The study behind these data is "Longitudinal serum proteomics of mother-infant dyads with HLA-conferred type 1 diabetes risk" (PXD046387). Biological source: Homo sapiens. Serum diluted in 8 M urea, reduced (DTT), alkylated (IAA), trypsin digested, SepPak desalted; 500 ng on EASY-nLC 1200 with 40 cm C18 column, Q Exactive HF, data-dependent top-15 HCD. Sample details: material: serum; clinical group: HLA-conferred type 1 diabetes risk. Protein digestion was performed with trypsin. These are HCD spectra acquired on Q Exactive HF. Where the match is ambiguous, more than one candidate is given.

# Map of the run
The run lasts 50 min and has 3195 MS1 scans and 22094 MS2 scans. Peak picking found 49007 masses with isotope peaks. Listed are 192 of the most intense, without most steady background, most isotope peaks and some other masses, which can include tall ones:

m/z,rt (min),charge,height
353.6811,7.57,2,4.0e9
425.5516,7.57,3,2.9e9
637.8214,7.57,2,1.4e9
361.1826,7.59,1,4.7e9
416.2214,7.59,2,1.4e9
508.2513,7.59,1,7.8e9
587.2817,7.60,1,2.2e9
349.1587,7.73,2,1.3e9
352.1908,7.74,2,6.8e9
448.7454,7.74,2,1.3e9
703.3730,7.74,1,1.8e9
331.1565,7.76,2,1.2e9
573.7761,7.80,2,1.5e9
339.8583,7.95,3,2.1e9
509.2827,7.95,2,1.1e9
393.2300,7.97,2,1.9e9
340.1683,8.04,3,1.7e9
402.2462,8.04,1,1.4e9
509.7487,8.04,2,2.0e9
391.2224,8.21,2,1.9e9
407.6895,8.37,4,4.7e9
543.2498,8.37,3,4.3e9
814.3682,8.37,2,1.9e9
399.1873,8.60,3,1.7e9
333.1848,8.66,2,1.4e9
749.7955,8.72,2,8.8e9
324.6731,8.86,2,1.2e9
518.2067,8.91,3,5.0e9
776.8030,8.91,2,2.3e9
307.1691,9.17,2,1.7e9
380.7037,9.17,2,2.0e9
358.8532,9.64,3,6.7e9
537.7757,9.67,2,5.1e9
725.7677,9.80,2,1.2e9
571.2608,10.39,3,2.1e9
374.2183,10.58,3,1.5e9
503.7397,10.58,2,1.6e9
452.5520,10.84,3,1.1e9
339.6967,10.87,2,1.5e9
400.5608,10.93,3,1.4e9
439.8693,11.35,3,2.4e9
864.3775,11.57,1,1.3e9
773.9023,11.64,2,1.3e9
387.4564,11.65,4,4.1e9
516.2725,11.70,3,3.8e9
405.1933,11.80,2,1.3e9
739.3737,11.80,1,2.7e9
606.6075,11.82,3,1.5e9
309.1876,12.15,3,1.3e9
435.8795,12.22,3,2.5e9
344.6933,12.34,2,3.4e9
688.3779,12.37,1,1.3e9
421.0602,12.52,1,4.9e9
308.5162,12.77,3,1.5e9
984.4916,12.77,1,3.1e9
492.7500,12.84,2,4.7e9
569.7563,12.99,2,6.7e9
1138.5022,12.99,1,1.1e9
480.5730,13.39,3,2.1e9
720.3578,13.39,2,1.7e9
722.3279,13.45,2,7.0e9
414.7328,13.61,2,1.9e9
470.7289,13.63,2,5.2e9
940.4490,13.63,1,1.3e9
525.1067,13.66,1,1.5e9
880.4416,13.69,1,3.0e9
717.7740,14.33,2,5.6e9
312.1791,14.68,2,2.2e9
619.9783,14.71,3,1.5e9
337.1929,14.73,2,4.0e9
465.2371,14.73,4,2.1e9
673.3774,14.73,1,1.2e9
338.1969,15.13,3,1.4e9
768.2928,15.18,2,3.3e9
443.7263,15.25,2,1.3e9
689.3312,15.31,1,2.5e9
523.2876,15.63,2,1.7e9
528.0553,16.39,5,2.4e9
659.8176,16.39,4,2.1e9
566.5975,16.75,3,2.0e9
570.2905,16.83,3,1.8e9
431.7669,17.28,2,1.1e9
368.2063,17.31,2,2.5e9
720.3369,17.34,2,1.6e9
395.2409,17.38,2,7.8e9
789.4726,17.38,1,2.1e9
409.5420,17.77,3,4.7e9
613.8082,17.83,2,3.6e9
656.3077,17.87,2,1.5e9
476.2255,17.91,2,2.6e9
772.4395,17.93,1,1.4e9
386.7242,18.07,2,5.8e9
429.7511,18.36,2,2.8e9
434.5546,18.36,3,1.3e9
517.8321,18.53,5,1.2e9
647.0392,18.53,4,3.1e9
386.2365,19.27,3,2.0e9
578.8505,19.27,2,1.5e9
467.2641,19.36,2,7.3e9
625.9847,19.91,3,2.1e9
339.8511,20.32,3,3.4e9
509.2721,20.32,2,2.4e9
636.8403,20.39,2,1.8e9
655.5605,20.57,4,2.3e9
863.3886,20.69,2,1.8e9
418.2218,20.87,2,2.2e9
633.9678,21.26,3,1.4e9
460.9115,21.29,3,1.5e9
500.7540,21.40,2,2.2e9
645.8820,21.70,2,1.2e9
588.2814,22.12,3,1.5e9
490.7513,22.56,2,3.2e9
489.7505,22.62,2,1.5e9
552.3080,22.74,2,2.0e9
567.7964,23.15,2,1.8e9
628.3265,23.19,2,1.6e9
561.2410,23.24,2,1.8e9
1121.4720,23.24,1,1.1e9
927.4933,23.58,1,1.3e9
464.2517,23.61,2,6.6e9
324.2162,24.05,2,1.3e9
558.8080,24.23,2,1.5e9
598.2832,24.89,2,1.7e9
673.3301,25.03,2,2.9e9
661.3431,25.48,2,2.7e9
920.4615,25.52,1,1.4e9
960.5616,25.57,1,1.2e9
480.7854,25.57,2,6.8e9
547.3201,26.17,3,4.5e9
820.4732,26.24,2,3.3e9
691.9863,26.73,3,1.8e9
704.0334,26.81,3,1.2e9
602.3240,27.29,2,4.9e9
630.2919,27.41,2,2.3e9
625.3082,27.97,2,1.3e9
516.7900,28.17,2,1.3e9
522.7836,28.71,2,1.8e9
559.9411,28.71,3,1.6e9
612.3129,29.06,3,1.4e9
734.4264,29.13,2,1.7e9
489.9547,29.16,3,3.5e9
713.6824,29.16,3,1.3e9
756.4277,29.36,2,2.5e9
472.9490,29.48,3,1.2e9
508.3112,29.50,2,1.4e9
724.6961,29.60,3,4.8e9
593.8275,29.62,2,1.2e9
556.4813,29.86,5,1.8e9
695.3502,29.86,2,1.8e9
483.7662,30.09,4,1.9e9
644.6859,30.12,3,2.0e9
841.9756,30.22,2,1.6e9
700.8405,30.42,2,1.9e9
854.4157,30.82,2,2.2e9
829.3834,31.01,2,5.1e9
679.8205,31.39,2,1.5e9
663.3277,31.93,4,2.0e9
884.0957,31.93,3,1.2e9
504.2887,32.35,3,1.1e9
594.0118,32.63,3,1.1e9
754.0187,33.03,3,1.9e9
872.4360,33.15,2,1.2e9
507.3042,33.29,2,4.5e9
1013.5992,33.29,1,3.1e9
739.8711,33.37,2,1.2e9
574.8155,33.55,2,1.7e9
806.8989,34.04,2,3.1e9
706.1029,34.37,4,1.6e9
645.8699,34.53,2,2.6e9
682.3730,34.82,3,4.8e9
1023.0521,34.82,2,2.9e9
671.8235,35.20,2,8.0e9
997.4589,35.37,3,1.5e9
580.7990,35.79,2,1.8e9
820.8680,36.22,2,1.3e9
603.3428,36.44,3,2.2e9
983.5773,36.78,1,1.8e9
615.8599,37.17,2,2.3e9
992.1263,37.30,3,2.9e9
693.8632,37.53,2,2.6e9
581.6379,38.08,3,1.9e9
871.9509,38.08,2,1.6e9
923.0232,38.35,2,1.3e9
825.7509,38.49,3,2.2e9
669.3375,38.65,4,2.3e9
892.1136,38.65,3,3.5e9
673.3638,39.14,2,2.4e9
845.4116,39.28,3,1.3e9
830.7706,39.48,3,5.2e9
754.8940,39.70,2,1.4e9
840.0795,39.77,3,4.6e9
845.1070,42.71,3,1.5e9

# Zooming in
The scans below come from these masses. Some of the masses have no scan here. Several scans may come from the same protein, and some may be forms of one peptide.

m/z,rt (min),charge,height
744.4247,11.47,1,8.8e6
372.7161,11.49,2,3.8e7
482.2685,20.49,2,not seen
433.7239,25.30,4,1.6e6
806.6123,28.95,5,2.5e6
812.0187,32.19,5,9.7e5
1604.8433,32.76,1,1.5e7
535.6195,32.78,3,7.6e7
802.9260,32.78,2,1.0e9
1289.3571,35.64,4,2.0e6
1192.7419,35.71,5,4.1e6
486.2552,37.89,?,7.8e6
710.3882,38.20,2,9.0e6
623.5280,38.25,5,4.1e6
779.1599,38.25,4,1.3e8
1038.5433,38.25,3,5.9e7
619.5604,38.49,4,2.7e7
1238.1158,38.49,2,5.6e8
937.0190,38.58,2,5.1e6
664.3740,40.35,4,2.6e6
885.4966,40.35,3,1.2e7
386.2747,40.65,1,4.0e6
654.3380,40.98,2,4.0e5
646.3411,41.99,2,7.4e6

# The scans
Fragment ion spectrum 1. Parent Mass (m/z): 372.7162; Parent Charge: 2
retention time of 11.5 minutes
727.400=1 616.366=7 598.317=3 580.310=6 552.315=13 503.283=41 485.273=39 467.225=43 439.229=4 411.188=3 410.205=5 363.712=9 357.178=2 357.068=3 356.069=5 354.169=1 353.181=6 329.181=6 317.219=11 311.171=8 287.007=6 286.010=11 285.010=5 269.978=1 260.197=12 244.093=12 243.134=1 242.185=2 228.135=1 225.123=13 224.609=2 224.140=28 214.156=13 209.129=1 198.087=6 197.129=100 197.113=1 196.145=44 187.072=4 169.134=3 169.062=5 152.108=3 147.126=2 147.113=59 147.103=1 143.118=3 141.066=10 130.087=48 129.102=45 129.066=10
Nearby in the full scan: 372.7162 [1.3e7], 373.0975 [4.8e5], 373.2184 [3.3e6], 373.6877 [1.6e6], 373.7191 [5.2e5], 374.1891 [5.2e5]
Ranking:
1) QLEGGLK (99%)
Source protein: Alpha-2-macroglobulin (A2M, P01023)
Ions assigned: 129.102 is y1-H2O, 130.087 is y1-NH3, 147.113 is y1, 169.062 is EG-H2O internal, 187.072 is EG internal, 214.156 is a2, 224.140 is b2-H2O, 225.123 is b2-NH3, 228.135 is GGL internal, 242.185 is y2-H2O, 243.134 is LE internal, 244.093 is EGG internal, 260.197 is y2, 317.219 is y3, 353.181 is b3-H2O, 354.169 is b3-NH3, 357.178 is LEGG internal, 363.712 is parent-H2O++, 410.205 is b4-H2O, 411.188 is b4-NH3, 467.225 is b5-H2O, 485.273 is y5-H2O, 503.283 is y5, 580.310 is b6-H2O, 598.317 is b6, 616.366 is y6

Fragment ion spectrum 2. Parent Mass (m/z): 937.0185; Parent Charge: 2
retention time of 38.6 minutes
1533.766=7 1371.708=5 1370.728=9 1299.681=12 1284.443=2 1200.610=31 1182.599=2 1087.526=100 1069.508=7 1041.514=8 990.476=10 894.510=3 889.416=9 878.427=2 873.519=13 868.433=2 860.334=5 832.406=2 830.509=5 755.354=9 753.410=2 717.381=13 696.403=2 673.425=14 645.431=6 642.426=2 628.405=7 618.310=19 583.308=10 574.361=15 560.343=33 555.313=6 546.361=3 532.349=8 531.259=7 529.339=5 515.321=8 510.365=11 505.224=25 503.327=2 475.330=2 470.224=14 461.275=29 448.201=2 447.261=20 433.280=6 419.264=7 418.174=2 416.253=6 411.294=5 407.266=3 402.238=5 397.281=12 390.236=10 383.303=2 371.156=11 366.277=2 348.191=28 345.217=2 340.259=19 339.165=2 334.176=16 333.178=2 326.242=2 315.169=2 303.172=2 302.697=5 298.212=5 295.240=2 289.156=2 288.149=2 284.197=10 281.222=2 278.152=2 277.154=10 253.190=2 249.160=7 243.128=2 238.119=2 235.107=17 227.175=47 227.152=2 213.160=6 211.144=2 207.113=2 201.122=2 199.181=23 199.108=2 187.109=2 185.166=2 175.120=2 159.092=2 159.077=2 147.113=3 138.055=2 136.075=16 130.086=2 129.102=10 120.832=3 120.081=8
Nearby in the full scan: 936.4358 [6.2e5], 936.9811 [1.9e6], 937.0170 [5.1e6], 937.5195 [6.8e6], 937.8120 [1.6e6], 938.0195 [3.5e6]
Ranking:
1) LLIYAVLPTGDVIGDS(fo)AK (90%)
Source protein: Alpha-2-macroglobulin (A2M, P01023)
Ions assigned: 129.102 is y1-H2O, 130.086 is y1-NH3, 136.075 is imm Y, 147.113 is y1, 159.077 is TG internal, 185.166 is VL-CO internal, 199.108 is PT internal, 199.181 is a2, 201.122 is y2-NH3, 207.113 is YA-CO internal, 211.144 is LP internal, 213.160 is VL internal, 227.175 is b2, 235.107 is YA internal, 249.160 is IY-CO internal, 277.154 is IY internal, 284.197 is AVL internal, 315.169 is y3-H2O, 333.178 is y3, 334.176 is YAV internal, 340.259 is b3, 348.191 is IYA internal, 371.156 is PTGD internal, 390.236 is LIY internal, 447.261 is IYAV internal, 448.201 is y4, 461.275 is LIYA internal, 470.224 is PTGDV internal, 475.330 is a4, 503.327 is b4, 505.224 is y5, 546.361 is a5, 574.361 is b5, 583.308 is PTGDVI internal, 618.310 is y6, 645.431 is a6, 673.425 is b6, 717.381 is y7, 832.406 is y8, 889.416 is y9, 990.476 is y10, 1069.508 is y11-H2O, 1087.526 is y11, 1182.599 is y12-H2O, 1200.610 is y12, 1299.681 is y13, 1370.728 is y14, 1533.766 is y15

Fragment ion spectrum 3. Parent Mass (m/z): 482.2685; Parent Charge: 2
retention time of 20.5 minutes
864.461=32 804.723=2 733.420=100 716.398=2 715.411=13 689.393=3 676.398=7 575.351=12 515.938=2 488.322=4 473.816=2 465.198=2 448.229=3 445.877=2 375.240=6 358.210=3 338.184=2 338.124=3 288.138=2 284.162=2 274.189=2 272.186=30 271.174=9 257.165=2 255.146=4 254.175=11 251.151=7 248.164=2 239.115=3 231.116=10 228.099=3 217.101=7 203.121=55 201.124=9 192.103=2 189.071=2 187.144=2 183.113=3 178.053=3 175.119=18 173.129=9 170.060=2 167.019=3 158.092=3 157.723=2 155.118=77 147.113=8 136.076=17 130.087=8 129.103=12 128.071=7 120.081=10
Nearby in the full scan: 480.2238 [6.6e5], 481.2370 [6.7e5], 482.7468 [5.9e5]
Ranking:
1) VMGTSLTVR (99%)
Source protein: Alpha-2-macroglobulin (A2M, P01023)
Ions assigned: 158.092 is y1-NH3, 173.129 is SL-CO internal, 175.119 is y1, 183.113 is SL-H2O internal, 189.071 is MG internal, 201.124 is SL internal, 203.121 is a2, 231.116 is b2, 274.189 is y2, 288.138 is b3, 358.210 is y3-NH3, 488.322 is y4, 575.351 is y5, 676.398 is y6, 715.411 is y7-H2O, 716.398 is y7-NH3, 733.420 is y7, 864.461 is y8

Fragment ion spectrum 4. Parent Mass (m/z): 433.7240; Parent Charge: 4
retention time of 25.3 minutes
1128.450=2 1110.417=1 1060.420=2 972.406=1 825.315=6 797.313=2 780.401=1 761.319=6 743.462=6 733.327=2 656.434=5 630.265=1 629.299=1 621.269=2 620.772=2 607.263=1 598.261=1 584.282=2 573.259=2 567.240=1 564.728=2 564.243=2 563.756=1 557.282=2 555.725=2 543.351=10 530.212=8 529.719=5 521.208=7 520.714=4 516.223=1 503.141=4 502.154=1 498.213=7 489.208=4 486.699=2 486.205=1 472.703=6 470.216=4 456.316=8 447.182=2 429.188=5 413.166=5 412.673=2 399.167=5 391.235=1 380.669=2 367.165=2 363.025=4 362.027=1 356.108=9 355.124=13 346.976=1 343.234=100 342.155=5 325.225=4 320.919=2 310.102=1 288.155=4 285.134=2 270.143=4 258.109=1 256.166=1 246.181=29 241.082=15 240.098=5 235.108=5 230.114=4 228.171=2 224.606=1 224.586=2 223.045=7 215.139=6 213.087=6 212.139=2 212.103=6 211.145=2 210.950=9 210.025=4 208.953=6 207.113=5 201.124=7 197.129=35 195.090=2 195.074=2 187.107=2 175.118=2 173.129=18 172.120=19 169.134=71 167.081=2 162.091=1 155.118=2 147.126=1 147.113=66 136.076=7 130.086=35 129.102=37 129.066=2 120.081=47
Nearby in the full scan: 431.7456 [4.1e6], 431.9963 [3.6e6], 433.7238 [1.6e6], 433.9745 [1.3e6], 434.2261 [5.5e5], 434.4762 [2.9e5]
Ranking:
1) QEDM(ox)KGHFSISIPVK (99%)
Source protein: Alpha-2-macroglobulin (A2M, P01023)
Ions assigned: 120.081 is imm F, 129.102 is y1-H2O, 130.086 is y1-NH3, 147.113 is y1, 169.134 is PV-CO internal, 172.120 is y3++, 173.129 is SI-CO internal, 197.129 is PV internal, 201.124 is SI internal, 207.113 is FS-CO internal, 211.145 is IP internal, 228.171 is y2-H2O, 230.114 is a2, 235.108 is FS internal, 240.098 is b2-H2O, 241.082 is b2-NH3, 246.181 is y2, 258.109 is b2, 270.143 is SIS-H2O internal, 285.134 is HF internal, 288.155 is SIS internal, 325.225 is y3-H2O, 342.155 is GHF internal, 343.234 is y3, 355.124 is b3-H2O, 356.108 is b3-NH3, 412.673 is b7-H2O++, 413.166 is b7-NH3++, 429.188 is GHFS internal, 456.316 is y4, 470.216 is M(ox)KGH internal, 486.205 is b8-H2O++, 486.699 is b8-NH3++, 503.141 is b4-NH3, 529.719 is b9-H2O++, 530.212 is b9-NH3++, 543.351 is y5, 656.434 is y6, 743.462 is y7, 825.315 is b7-NH3

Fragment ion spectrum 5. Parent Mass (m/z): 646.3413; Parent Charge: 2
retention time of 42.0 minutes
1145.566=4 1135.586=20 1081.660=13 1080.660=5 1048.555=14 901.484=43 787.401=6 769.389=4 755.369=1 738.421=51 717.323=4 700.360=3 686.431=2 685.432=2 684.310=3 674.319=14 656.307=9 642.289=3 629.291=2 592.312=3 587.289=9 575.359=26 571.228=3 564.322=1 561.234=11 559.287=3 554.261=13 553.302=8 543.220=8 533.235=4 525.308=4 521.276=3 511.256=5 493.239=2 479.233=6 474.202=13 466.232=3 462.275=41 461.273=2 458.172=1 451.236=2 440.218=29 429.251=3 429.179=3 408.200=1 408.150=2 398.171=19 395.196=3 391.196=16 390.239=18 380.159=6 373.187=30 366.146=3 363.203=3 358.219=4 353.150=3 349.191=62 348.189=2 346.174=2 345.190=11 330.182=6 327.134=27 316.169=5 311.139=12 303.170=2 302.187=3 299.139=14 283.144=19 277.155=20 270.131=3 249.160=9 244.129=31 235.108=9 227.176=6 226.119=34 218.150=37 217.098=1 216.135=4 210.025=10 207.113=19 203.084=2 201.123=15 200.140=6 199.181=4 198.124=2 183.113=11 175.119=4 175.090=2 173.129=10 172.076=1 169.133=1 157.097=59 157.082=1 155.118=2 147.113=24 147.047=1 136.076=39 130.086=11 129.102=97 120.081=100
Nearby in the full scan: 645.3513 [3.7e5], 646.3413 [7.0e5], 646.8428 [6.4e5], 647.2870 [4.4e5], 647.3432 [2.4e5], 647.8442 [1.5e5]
Ranking:
1) (carb)-LSFYYLIMAK (90%)
Source protein: Alpha-2-macroglobulin (A2M, P01023)
Ions assigned: 120.081 is imm F, 129.102 is a1, 130.086 is y1-NH3, 136.076 is imm Y, 147.113 is y1, 157.097 is b1, 175.090 is MA-CO internal, 199.181 is LI-CO internal, 200.140 is y2-H2O, 201.123 is y2-NH3, 203.084 is MA internal, 207.113 is SF-CO internal, 216.135 is a2, 217.098 is SF-H2O internal, 218.150 is y2, 226.119 is b2-H2O, 227.176 is LI internal, 235.108 is SF internal, 244.129 is b2, 249.160 is YL-CO internal, 277.155 is YL internal, 283.144 is FY-CO internal, 299.139 is YY-CO internal, 311.139 is FY internal, 316.169 is IMA internal, 327.134 is YY internal, 349.191 is y3, 363.203 is a3, 373.187 is b3-H2O, 380.159 is SFY-H2O internal, 390.239 is YLI internal, 391.196 is b3, 398.171 is SFY internal, 429.251 is LIMA internal, 440.218 is YYL internal, 462.275 is y4, 474.202 is FYY internal, 521.276 is YLIM internal, 553.302 is YYLI internal, 554.261 is b4, 559.287 is y9-H2O++, 561.234 is SFYY internal, 575.359 is y5, 587.289 is FYYL internal, 717.323 is b5, 738.421 is y6, 901.484 is y7, 1048.555 is y8, 1135.586 is y9, 1145.566 is b9

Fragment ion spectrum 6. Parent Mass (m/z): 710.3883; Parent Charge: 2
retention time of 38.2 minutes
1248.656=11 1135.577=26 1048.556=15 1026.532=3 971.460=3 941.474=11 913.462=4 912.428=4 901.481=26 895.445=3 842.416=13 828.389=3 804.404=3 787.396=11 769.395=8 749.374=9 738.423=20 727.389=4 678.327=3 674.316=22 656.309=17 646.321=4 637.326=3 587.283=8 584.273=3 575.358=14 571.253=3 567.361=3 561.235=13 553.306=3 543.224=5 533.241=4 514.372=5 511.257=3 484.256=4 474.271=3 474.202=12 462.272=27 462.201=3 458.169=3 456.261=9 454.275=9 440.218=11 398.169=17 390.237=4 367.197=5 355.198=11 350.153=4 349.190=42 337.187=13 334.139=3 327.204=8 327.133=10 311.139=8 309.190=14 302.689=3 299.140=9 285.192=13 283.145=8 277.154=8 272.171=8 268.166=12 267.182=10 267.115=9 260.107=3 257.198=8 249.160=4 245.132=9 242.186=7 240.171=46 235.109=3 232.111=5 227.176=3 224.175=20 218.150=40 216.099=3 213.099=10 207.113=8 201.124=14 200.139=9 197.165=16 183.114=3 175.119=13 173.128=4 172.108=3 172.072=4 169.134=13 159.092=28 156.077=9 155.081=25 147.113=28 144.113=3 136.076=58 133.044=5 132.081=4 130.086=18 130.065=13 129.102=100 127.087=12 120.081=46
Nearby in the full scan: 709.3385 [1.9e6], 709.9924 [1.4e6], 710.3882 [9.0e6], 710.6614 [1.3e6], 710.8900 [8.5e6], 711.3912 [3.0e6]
Against scan 5, the neutral mass is about 128.09 Da heavier. Recurring here: scan 5's y2, y3, y4, y5, y6, y7, y8 and y9. Shifted by that mass: that scan's b1 to 285.192 (b2 here).
Ranking:
1) (carb)-KLSFYYLIMAK (85%)
Source protein: Alpha-2-macroglobulin (A2M, P01023)
Ions assigned: 120.081 is imm F, 129.102 is y1-H2O, 130.086 is y1-NH3, 136.076 is imm Y, 144.113 is a1, 147.113 is y1, 172.108 is b1, 200.139 is y2-H2O, 201.124 is y2-NH3, 218.150 is y2, 257.198 is a2, 267.182 is b2-H2O, 268.166 is b2-NH3, 285.192 is b2, 349.190 is y3, 355.198 is b3-NH3, 390.237 is YLI internal, 398.169 is SFY internal, 440.218 is YYL internal, 462.272 is y4, 474.202 is FYY internal, 511.257 is LSFY internal, 561.235 is SFYY internal, 575.358 is y5, 587.283 is FYYL internal, 637.326 is b10++, 738.423 is y6, 828.389 is b6-NH3, 901.481 is y7, 941.474 is b7-NH3, 1048.556 is y8, 1135.577 is y9, 1248.656 is y10

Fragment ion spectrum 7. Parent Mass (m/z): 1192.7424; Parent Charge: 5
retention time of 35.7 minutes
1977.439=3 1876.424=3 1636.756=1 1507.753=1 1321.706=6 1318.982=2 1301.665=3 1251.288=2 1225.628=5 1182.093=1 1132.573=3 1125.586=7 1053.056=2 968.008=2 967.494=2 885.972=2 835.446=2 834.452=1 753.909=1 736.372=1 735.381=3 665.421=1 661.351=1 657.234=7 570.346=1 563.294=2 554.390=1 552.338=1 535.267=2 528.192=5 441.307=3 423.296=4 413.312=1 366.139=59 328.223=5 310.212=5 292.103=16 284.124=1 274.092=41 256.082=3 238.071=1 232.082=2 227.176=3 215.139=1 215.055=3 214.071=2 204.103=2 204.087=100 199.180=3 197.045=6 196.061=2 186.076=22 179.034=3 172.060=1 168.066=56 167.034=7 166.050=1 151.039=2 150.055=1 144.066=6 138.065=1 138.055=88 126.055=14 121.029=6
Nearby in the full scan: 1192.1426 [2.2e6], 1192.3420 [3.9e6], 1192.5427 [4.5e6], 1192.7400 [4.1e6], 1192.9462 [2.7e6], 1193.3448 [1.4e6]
Ranking: no reliable match

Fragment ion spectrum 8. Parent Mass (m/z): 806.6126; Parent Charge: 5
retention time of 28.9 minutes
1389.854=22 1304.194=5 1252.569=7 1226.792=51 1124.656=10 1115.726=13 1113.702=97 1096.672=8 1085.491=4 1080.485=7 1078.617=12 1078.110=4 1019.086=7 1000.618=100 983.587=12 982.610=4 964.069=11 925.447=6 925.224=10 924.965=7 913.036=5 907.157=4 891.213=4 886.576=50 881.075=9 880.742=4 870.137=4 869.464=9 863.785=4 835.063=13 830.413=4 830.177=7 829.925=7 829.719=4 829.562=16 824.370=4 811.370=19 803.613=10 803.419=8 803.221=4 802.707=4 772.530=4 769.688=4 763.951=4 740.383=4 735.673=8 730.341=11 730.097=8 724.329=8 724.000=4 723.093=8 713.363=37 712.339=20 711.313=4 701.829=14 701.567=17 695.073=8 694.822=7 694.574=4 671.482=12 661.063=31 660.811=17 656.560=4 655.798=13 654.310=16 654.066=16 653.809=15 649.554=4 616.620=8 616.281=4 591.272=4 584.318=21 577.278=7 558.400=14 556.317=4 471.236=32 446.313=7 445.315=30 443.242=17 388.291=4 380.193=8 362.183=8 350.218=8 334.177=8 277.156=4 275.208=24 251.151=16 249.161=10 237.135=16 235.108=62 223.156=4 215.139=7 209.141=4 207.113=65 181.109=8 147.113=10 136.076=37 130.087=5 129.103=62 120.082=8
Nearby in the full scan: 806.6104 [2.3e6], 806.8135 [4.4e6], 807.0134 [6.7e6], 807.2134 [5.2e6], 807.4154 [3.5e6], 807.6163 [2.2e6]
Ranking:
1) SFVHLEPM(ox)SHELPC(cam)GHTQTVQAHYILNGGTLLGLKK (99%)
Source protein: Alpha-2-macroglobulin (A2M, P01023)
Ions assigned: 120.082 is imm F, 129.103 is y1-H2O, 130.087 is y1-NH3, 136.076 is imm Y, 147.113 is y1, 207.113 is a2, 209.141 is VH-CO internal, 215.139 is TL internal, 223.156 is y4++, 235.108 is b2, 237.135 is VH internal, 249.161 is YI-CO internal, 251.151 is HL internal, 275.208 is y2, 277.156 is YI internal, 334.177 is b3, 350.218 is VHL internal, 362.183 is HLE-H2O internal, 380.193 is HLE internal, 388.291 is y3, 443.242 is a4, 445.315 is y4, 471.236 is b4, 558.400 is y5, 584.318 is b5, 591.272 is b10++, 655.798 is b11++, 671.482 is y6, 711.313 is PM(ox)SHEL internal, 712.339 is b12++, 713.363 is b6, 735.673 is b19+++, 763.951 is y14++, 772.530 is y7, 803.221 is parent-NH3^5, 803.419 is parent-NH3^5 iso1, 803.613 is parent-NH3^5 iso2, 811.370 is b21+++, 829.562 is y8, 835.063 is b22+++, 869.464 is y24+++, 880.742 is b23+++, 881.075 is b23+++ iso1, 886.576 is y9, 907.157 is y25+++, 913.036 is y17++, 982.610 is y10-H2O, 983.587 is y10-NH3, 1000.618 is y10, 1019.086 is y19-NH3++, 1078.110 is y20++, 1096.672 is y11-NH3, 1113.702 is y11, 1226.792 is y12, 1389.854 is y13

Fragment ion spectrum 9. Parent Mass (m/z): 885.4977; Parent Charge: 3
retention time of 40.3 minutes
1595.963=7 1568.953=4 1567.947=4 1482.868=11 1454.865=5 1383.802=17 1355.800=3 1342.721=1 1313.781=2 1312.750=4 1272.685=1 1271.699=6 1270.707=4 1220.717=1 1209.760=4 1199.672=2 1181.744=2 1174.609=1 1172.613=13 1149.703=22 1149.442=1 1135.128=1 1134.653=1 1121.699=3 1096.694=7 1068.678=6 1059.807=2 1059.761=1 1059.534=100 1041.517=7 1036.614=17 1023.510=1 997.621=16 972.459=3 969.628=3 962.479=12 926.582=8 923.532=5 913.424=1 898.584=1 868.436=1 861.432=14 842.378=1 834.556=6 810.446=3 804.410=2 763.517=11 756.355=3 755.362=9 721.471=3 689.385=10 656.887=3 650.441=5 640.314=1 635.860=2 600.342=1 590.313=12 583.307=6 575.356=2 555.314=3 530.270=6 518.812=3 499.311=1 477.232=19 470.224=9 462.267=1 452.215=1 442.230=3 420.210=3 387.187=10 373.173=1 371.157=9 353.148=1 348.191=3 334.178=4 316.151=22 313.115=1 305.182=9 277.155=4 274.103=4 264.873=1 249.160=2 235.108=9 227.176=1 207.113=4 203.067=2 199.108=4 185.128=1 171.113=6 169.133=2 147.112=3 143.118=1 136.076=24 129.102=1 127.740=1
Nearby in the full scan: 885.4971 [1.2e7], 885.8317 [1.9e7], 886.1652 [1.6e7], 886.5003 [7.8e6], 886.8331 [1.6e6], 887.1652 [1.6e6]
Ranking:
1) SDIAPVARLLIYAVLPTGDVIGDSAK (99%)
Source protein: Alpha-2-macroglobulin (A2M, P01023)
Ions assigned: 129.102 is y1-H2O, 136.076 is imm Y, 143.118 is VA-CO internal, 147.112 is y1, 171.113 is VA internal, 185.128 is IA internal, 199.108 is PT internal, 203.067 is b2, 207.113 is YA-CO internal, 227.176 is LL internal, 235.108 is YA internal, 249.160 is IY-CO internal, 274.103 is TGD internal, 277.155 is IY internal, 305.182 is y3, 316.151 is b3, 334.178 is YAV internal, 348.191 is IYA internal, 371.157 is PTGD internal, 373.173 is TGDV internal, 387.187 is b4, 420.210 is y4, 462.267 is b9++, 470.224 is PTGDV internal, 477.232 is y5, 518.812 is b10++, 530.270 is y11++, 555.314 is a6, 575.356 is b11++, 583.307 is b6, 590.313 is y6, 656.887 is b12++, 689.385 is y7, 804.410 is y8, 810.446 is b8, 861.432 is y9, 923.532 is b9, 962.479 is y10, 1036.614 is b10, 1041.517 is y11-H2O, 1059.534 is y11, 1121.699 is a11, 1134.653 is y22++, 1149.703 is b11, 1172.613 is y12, 1271.699 is y13, 1312.750 is b12, 1342.721 is y14, 1355.800 is a13, 1383.802 is b13, 1482.868 is b14, 1595.963 is b15

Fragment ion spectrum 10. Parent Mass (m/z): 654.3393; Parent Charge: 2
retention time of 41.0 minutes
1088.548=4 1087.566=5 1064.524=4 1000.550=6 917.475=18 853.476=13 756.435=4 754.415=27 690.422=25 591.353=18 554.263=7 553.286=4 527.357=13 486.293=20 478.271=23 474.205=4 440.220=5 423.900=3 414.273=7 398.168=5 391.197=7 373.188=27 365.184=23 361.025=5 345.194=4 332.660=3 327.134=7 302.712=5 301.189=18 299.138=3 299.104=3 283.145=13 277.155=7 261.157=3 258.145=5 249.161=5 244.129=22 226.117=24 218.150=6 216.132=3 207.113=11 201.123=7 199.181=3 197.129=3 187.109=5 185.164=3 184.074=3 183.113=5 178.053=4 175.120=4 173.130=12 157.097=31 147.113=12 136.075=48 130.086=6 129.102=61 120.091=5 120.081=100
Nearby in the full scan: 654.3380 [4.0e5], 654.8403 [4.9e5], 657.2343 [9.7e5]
Against scan 5, the neutral mass is about 16.00 Da heavier. The peaks in common include scan 5's b1, b2, b3, b4, y1 and y2. Shifted by that mass: that scan's y3 to 365.184, y4 to 478.271, y5 to 591.353, y6 to 754.415, y7 to 917.475.
Ranking:
1) (carb)-LSFYYLIM(ox)AK (90%)
Source protein: Alpha-2-macroglobulin (A2M, P01023)
Ions assigned: 120.081 is imm F, 129.102 is a1, 130.086 is y1-NH3, 136.075 is imm Y, 147.113 is y1, 157.097 is b1, 201.123 is y2-NH3, 216.132 is a2, 218.150 is y2, 226.117 is b2-H2O, 244.129 is b2, 249.161 is YL-CO internal, 277.155 is YL internal, 299.138 is YY-CO internal, 301.189 is y3-CH4SO, 327.134 is YY internal, 365.184 is y3, 373.188 is b3-H2O, 391.197 is b3, 398.168 is SFY internal, 414.273 is y4-CH4SO, 440.220 is YYL internal, 474.205 is FYY internal, 478.271 is y4, 527.357 is y5-CH4SO, 554.263 is b4, 591.353 is y5, 690.422 is y6-CH4SO, 754.415 is y6, 853.476 is y7-CH4SO, 917.475 is y7, 1000.550 is y8-CH4SO

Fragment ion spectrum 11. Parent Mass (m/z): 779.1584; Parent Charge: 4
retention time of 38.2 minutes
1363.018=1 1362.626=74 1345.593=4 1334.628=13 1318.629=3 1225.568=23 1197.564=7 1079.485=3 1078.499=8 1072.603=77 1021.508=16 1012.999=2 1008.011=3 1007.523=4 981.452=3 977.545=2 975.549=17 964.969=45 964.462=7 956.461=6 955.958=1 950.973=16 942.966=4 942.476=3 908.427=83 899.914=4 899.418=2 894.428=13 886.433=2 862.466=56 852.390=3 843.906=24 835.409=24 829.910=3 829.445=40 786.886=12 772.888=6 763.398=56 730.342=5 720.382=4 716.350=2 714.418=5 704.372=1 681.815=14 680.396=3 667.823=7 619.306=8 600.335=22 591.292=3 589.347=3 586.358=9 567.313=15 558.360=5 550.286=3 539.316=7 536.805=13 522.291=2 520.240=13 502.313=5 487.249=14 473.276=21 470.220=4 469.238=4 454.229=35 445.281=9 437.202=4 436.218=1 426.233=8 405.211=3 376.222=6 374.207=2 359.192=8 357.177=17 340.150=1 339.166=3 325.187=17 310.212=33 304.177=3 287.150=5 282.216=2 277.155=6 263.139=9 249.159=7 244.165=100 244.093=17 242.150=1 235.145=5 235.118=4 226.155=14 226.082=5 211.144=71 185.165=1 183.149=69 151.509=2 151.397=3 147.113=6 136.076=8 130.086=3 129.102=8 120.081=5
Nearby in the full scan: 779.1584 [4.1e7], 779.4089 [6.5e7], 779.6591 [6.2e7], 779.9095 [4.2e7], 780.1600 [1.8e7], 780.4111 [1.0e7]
Ranking:
1) FRVVSMDENFHPLNELIPLVYIQDPK (99%)
Source protein: Alpha-2-macroglobulin (A2M, P01023)
Ions assigned: 120.081 is imm F, 129.102 is y1-H2O, 130.086 is y1-NH3, 136.076 is imm Y, 147.113 is y1, 183.149 is PL-CO internal, 211.144 is PL internal, 226.082 is EN-H2O internal, 226.155 is y2-H2O, 235.118 is HP internal, 235.145 is VY-CO internal, 242.150 is IQ internal, 244.093 is EN internal, 244.165 is y2, 249.159 is YI-CO internal, 263.139 is VY internal, 277.155 is YI internal, 287.150 is b2-NH3, 304.177 is b2, 310.212 is PLV internal, 325.187 is PLN internal, 339.166 is LNE-H2O internal, 357.177 is LNE internal, 359.192 is y3, 376.222 is LVY internal, 405.211 is YIQ internal, 454.229 is PLNE internal, 469.238 is y4-H2O, 470.220 is y4-NH3, 473.276 is PLVY internal, 487.249 is y4, 502.313 is b4, 520.240 is YIQD internal, 536.805 is y9++, 567.313 is PLNEL internal, 586.358 is PLVYI internal, 589.347 is b5, 600.335 is y5, 680.396 is PLNELI internal, 681.815 is b11++, 714.418 is PLVYIQ internal, 720.382 is b6, 730.342 is b12++, 763.398 is y6, 786.886 is b13++, 835.409 is b7, 843.906 is b14++, 862.466 is y7, 899.418 is b15-H2O++, 899.914 is b15-NH3++, 908.427 is b15++, 955.958 is b16-H2O++, 956.461 is b16-NH3++, 964.462 is b8, 964.969 is b16++, 975.549 is y8, 1012.999 is b17-NH3++, 1021.508 is b17++, 1072.603 is y9, 1078.499 is b9, 1197.564 is a10, 1225.568 is b10, 1334.628 is a11, 1345.593 is b11-NH3, 1362.626 is b11

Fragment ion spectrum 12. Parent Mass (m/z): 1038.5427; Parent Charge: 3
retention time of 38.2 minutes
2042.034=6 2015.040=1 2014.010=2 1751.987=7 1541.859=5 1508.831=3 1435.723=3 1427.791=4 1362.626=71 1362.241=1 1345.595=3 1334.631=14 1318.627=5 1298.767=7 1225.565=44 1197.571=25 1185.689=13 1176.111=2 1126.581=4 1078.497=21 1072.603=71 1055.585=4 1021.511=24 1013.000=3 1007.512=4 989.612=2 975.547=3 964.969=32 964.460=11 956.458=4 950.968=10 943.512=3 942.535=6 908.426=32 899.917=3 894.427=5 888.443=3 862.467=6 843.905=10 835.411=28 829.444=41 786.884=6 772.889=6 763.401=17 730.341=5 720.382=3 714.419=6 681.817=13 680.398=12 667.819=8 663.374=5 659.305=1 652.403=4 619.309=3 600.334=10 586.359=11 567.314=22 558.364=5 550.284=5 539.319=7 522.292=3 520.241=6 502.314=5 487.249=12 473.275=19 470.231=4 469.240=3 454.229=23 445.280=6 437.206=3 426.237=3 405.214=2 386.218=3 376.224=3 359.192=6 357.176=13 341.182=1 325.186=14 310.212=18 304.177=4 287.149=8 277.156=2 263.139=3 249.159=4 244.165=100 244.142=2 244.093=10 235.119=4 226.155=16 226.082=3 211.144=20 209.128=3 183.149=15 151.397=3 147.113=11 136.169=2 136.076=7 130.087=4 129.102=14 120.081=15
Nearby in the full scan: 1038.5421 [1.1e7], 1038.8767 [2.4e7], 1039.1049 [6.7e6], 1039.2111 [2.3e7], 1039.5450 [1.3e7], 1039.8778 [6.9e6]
The same neutral mass as scan 11, at another charge and at about the same time. Shared peaks include scan 11's y2, y3, y4, y5, y6, y7, y8 and y9.
Ranking:
1) FRVVSMDENFHPLNELIPLVYIQDPK (99%)
Source protein: Alpha-2-macroglobulin (A2M, P01023)
Ions assigned: 120.081 is imm F, 129.102 is y1-H2O, 130.087 is y1-NH3, 136.076 is imm Y, 147.113 is y1, 183.149 is PL-CO internal, 211.144 is PL internal, 226.082 is EN-H2O internal, 226.155 is y2-H2O, 235.119 is HP internal, 244.093 is EN internal, 244.165 is y2, 249.159 is YI-CO internal, 263.139 is VY internal, 277.156 is YI internal, 287.149 is b2-NH3, 304.177 is b2, 310.212 is PLV internal, 325.186 is PLN internal, 341.182 is y3-H2O, 357.176 is LNE internal, 359.192 is y3, 376.224 is LVY internal, 386.218 is b3-NH3, 405.214 is YIQ internal, 454.229 is PLNE internal, 469.240 is y4-H2O, 473.275 is PLVY internal, 487.249 is y4, 502.314 is b4, 520.241 is YIQD internal, 567.314 is PLNEL internal, 586.359 is PLVYI internal, 600.334 is y5, 680.398 is PLNELI internal, 681.817 is b11++, 714.419 is PLVYIQ internal, 720.382 is b6, 730.341 is b12++, 763.401 is y6, 786.884 is b13++, 835.411 is b7, 843.905 is b14++, 862.467 is y7, 899.917 is b15-NH3++, 908.426 is b15++, 956.458 is b16-NH3++, 964.460 is b8, 964.969 is b16++, 975.547 is y8, 1013.000 is b17-NH3++, 1021.511 is b17++, 1055.585 is y9-NH3, 1072.603 is y9, 1078.497 is b9, 1126.581 is b19++, 1176.111 is b20++, 1185.689 is y10, 1197.571 is a10, 1225.565 is b10, 1298.767 is y11, 1334.631 is a11, 1345.595 is b11-NH3, 1362.626 is b11, 1435.723 is b24++, 1541.859 is y13, 1751.987 is y15

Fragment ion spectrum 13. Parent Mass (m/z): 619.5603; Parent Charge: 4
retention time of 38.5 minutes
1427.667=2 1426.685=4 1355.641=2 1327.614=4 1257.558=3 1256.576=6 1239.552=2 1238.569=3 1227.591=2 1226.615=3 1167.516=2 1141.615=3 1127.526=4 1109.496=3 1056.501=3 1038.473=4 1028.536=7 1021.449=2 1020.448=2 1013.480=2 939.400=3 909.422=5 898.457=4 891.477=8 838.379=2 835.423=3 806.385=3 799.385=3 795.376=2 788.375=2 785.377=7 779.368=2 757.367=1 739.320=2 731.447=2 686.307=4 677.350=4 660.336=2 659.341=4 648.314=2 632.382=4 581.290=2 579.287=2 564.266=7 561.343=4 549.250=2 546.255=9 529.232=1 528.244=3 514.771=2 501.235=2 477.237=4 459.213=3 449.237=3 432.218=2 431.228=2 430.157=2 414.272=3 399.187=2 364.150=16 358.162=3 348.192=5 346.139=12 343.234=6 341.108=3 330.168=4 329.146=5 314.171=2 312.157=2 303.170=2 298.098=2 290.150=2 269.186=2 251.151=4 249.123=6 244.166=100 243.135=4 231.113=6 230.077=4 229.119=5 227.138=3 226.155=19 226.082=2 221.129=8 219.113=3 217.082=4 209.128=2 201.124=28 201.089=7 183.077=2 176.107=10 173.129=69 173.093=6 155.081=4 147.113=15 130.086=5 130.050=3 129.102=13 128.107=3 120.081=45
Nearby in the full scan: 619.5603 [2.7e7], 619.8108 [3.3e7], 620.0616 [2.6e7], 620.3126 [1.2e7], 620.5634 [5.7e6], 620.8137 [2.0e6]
Ranking:
1) SLFTDLEAENDVLHC(cam)VAFAVPK (99%)
Source protein: Alpha-2-macroglobulin (A2M, P01023)
Ions assigned: 120.081 is imm F, 129.102 is y1-H2O, 130.086 is y1-NH3, 147.113 is y1, 173.093 is EA-CO internal, 173.129 is a2, 183.077 is EA-H2O internal, 201.089 is EA internal, 201.124 is b2, 217.082 is TD internal, 219.113 is AF internal, 221.129 is FT-CO internal, 226.155 is y2-H2O, 227.138 is y2-NH3, 229.119 is DL internal, 230.077 is ND internal, 231.113 is FT-H2O internal, 243.135 is LE internal, 244.166 is y2, 249.123 is FT internal, 251.151 is LH internal, 290.150 is AFA internal, 298.098 is HC(cam) internal, 312.157 is TDL-H2O internal, 314.171 is LEA internal, 329.146 is NDV internal, 330.168 is TDL internal, 343.234 is y3, 346.139 is FTD-H2O internal, 348.192 is b3, 358.162 is DLE internal, 364.150 is FTD internal, 414.272 is y4, 430.157 is AEND internal, 431.228 is b4-H2O, 449.237 is b4, 459.213 is TDLE internal, 477.237 is LFTD internal, 514.771 is y9++, 546.255 is b5-H2O, 561.343 is y5, 564.266 is b5, 632.382 is y6, 659.341 is b6-H2O, 677.350 is b6, 731.447 is y7, 835.423 is y15++, 891.477 is y8, 1028.536 is y9, 1141.615 is y10

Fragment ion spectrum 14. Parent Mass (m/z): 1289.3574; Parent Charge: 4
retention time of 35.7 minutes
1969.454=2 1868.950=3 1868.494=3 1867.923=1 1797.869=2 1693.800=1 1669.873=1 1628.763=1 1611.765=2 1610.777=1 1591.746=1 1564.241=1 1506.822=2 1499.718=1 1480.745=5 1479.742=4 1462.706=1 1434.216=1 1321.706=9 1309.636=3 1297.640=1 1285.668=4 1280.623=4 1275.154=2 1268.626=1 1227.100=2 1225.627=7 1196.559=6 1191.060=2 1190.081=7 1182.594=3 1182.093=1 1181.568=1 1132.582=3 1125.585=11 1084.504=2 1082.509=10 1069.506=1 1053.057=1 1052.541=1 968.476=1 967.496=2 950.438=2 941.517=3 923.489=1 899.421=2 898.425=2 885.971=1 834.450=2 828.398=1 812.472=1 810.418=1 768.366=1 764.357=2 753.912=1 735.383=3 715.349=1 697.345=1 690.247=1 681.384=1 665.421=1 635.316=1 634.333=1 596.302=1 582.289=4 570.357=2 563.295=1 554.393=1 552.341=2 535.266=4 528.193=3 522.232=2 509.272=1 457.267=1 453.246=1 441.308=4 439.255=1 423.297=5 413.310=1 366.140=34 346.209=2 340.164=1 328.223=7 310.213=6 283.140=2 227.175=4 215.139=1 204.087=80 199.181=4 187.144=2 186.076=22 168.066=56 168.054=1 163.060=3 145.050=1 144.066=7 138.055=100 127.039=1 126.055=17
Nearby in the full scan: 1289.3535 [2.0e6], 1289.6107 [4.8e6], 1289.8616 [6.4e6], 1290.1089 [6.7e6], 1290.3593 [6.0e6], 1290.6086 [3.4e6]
Ranking: no reliable match

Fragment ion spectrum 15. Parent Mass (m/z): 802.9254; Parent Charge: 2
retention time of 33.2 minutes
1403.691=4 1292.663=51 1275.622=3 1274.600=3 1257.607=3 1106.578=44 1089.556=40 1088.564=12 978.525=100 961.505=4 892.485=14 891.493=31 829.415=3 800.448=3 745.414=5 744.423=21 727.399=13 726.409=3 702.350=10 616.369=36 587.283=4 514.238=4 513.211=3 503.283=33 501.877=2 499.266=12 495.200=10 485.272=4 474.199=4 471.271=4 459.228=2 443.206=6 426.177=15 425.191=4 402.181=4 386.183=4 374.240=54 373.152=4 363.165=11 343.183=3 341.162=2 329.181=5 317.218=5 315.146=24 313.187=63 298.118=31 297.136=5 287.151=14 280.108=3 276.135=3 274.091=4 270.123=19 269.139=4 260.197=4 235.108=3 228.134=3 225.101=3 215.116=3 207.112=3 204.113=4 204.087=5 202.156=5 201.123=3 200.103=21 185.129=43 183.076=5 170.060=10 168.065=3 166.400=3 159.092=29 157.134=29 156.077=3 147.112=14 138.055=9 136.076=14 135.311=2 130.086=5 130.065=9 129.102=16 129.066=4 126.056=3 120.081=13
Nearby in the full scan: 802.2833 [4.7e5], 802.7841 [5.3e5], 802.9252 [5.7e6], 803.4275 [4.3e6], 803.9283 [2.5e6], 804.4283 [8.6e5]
Against scan 1, this peptide measures about 860.42 Da heavier. Recurring here: that scan's y1, y2, y3, y5 and y6.
Ranking:
1) IAQWQSFQLEGGLK (99%)
Source protein: Alpha-2-macroglobulin (A2M, P01023)
Ions assigned: 120.081 is imm F, 129.102 is y1-H2O, 130.086 is y1-NH3, 147.112 is y1, 157.134 is a2, 159.092 is imm W, 185.129 is b2, 200.103 is AQ internal, 207.112 is SF-CO internal, 228.134 is GGL internal, 235.108 is SF internal, 260.197 is y2, 276.135 is FQ internal, 287.151 is QW-CO internal, 313.187 is b3, 315.146 is QW internal, 317.218 is y3, 363.165 is QSF internal, 374.240 is y4, 386.183 is AQW internal, 443.206 is QWQ internal, 471.271 is a4, 485.272 is y5-H2O, 499.266 is b4, 503.283 is y5, 514.238 is AQWQ internal, 616.369 is y6, 702.350 is y12-NH3++, 726.409 is y7-H2O, 727.399 is y7-NH3, 744.423 is y7, 891.493 is y8, 961.505 is y9-NH3, 978.525 is y9, 1088.564 is y10-H2O, 1089.556 is y10-NH3, 1106.578 is y10, 1292.663 is y11, 1403.691 is y12-NH3

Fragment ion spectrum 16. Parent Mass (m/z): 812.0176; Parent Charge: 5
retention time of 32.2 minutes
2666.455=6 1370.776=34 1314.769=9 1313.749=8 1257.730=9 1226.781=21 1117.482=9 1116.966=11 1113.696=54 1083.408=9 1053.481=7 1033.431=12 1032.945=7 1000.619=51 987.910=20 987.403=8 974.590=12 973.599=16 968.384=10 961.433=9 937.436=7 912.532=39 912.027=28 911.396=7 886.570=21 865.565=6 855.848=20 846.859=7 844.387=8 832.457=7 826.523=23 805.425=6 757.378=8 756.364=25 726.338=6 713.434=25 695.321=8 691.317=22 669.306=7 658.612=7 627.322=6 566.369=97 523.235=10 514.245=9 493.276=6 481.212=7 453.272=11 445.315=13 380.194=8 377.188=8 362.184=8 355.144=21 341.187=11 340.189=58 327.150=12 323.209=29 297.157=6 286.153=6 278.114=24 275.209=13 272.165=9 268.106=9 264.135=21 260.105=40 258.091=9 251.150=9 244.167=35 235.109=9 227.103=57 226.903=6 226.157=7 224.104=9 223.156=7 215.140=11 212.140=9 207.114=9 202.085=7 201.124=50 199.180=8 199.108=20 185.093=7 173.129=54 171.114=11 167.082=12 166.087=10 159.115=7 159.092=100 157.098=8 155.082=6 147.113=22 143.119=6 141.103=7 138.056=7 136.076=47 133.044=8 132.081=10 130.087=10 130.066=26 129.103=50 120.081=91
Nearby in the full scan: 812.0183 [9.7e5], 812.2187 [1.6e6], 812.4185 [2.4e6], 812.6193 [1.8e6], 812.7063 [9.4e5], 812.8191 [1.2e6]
Ranking:
1) (carb)-SFVHLEPMSHELPC(cam)GHTQTVQAHYILNGGTLLGLKK (35%)
Source protein: Alpha-2-macroglobulin (A2M, P01023), if the peptide is right
Ions assigned: 120.081 is imm F, 129.103 is y1-H2O, 130.087 is y1-NH3, 133.044 is imm C(cam), 136.076 is imm Y, 147.113 is y1, 223.156 is y4++, 260.105 is b2-H2O, 275.209 is y2, 278.114 is b2, 340.189 is LEP internal, 362.184 is HLE-H2O internal, 377.188 is b3, 380.194 is HLE internal, 445.315 is y4, 514.245 is b4, 627.322 is b5, 669.306 is b11++, 695.321 is PMSHEL internal, 756.364 is b6, 886.570 is y9, 1000.619 is y10, 1053.481 is b9-H2O, 1113.696 is y11, 1226.781 is y12

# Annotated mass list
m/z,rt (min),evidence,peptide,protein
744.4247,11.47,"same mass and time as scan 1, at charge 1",QLEGGLK,A2M
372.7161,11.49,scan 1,QLEGGLK,A2M
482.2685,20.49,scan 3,VMGTSLTVR,A2M
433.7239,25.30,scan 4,QEDM(ox)KGHFSISIPVK,A2M
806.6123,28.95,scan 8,SFVHLEPM(ox)SHELPC(cam)GHTQTVQAHYILNGGTLLGLKK,A2M
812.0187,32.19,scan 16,(carb)-SFVHLEPMSHELPC(cam)GHTQTVQAHYILNGGTLLGLKK (only a guess),"A2M, if the peptide is right"
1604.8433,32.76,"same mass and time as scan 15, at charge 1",IAQWQSFQLEGGLK,A2M
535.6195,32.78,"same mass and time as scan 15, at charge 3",IAQWQSFQLEGGLK,A2M
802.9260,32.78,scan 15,IAQWQSFQLEGGLK,A2M
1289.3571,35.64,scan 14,unknown,-
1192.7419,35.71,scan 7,unknown,-
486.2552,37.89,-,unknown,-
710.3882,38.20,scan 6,(carb)-KLSFYYLIMAK,A2M
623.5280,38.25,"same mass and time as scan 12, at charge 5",FRVVSMDENFHPLNELIPLVYIQDPK,A2M
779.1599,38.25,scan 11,FRVVSMDENFHPLNELIPLVYIQDPK,A2M
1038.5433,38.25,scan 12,FRVVSMDENFHPLNELIPLVYIQDPK,A2M
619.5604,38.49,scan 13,SLFTDLEAENDVLHC(cam)VAFAVPK,A2M
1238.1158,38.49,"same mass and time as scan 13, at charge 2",SLFTDLEAENDVLHC(cam)VAFAVPK,A2M
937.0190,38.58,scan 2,LLIYAVLPTGDVIGDS(fo)AK,A2M
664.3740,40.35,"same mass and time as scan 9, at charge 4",SDIAPVARLLIYAVLPTGDVIGDSAK,A2M
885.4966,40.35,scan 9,SDIAPVARLLIYAVLPTGDVIGDSAK,A2M
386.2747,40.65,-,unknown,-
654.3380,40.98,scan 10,(carb)-LSFYYLIM(ox)AK,A2M
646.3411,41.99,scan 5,(carb)-LSFYYLIMAK,A2M

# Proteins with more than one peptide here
- Scans 1, 2, 3, 4, 5, 6, 8, 9, 10, 11, 12, 13 and 15: 11 peptides of Alpha-2-macroglobulin (A2M, P01023). These scans cover residues 72-93, 146-171, 175-188, 414-422, 457-502 and 517-557 of its 1474 residues. Scan 16 may belong here too.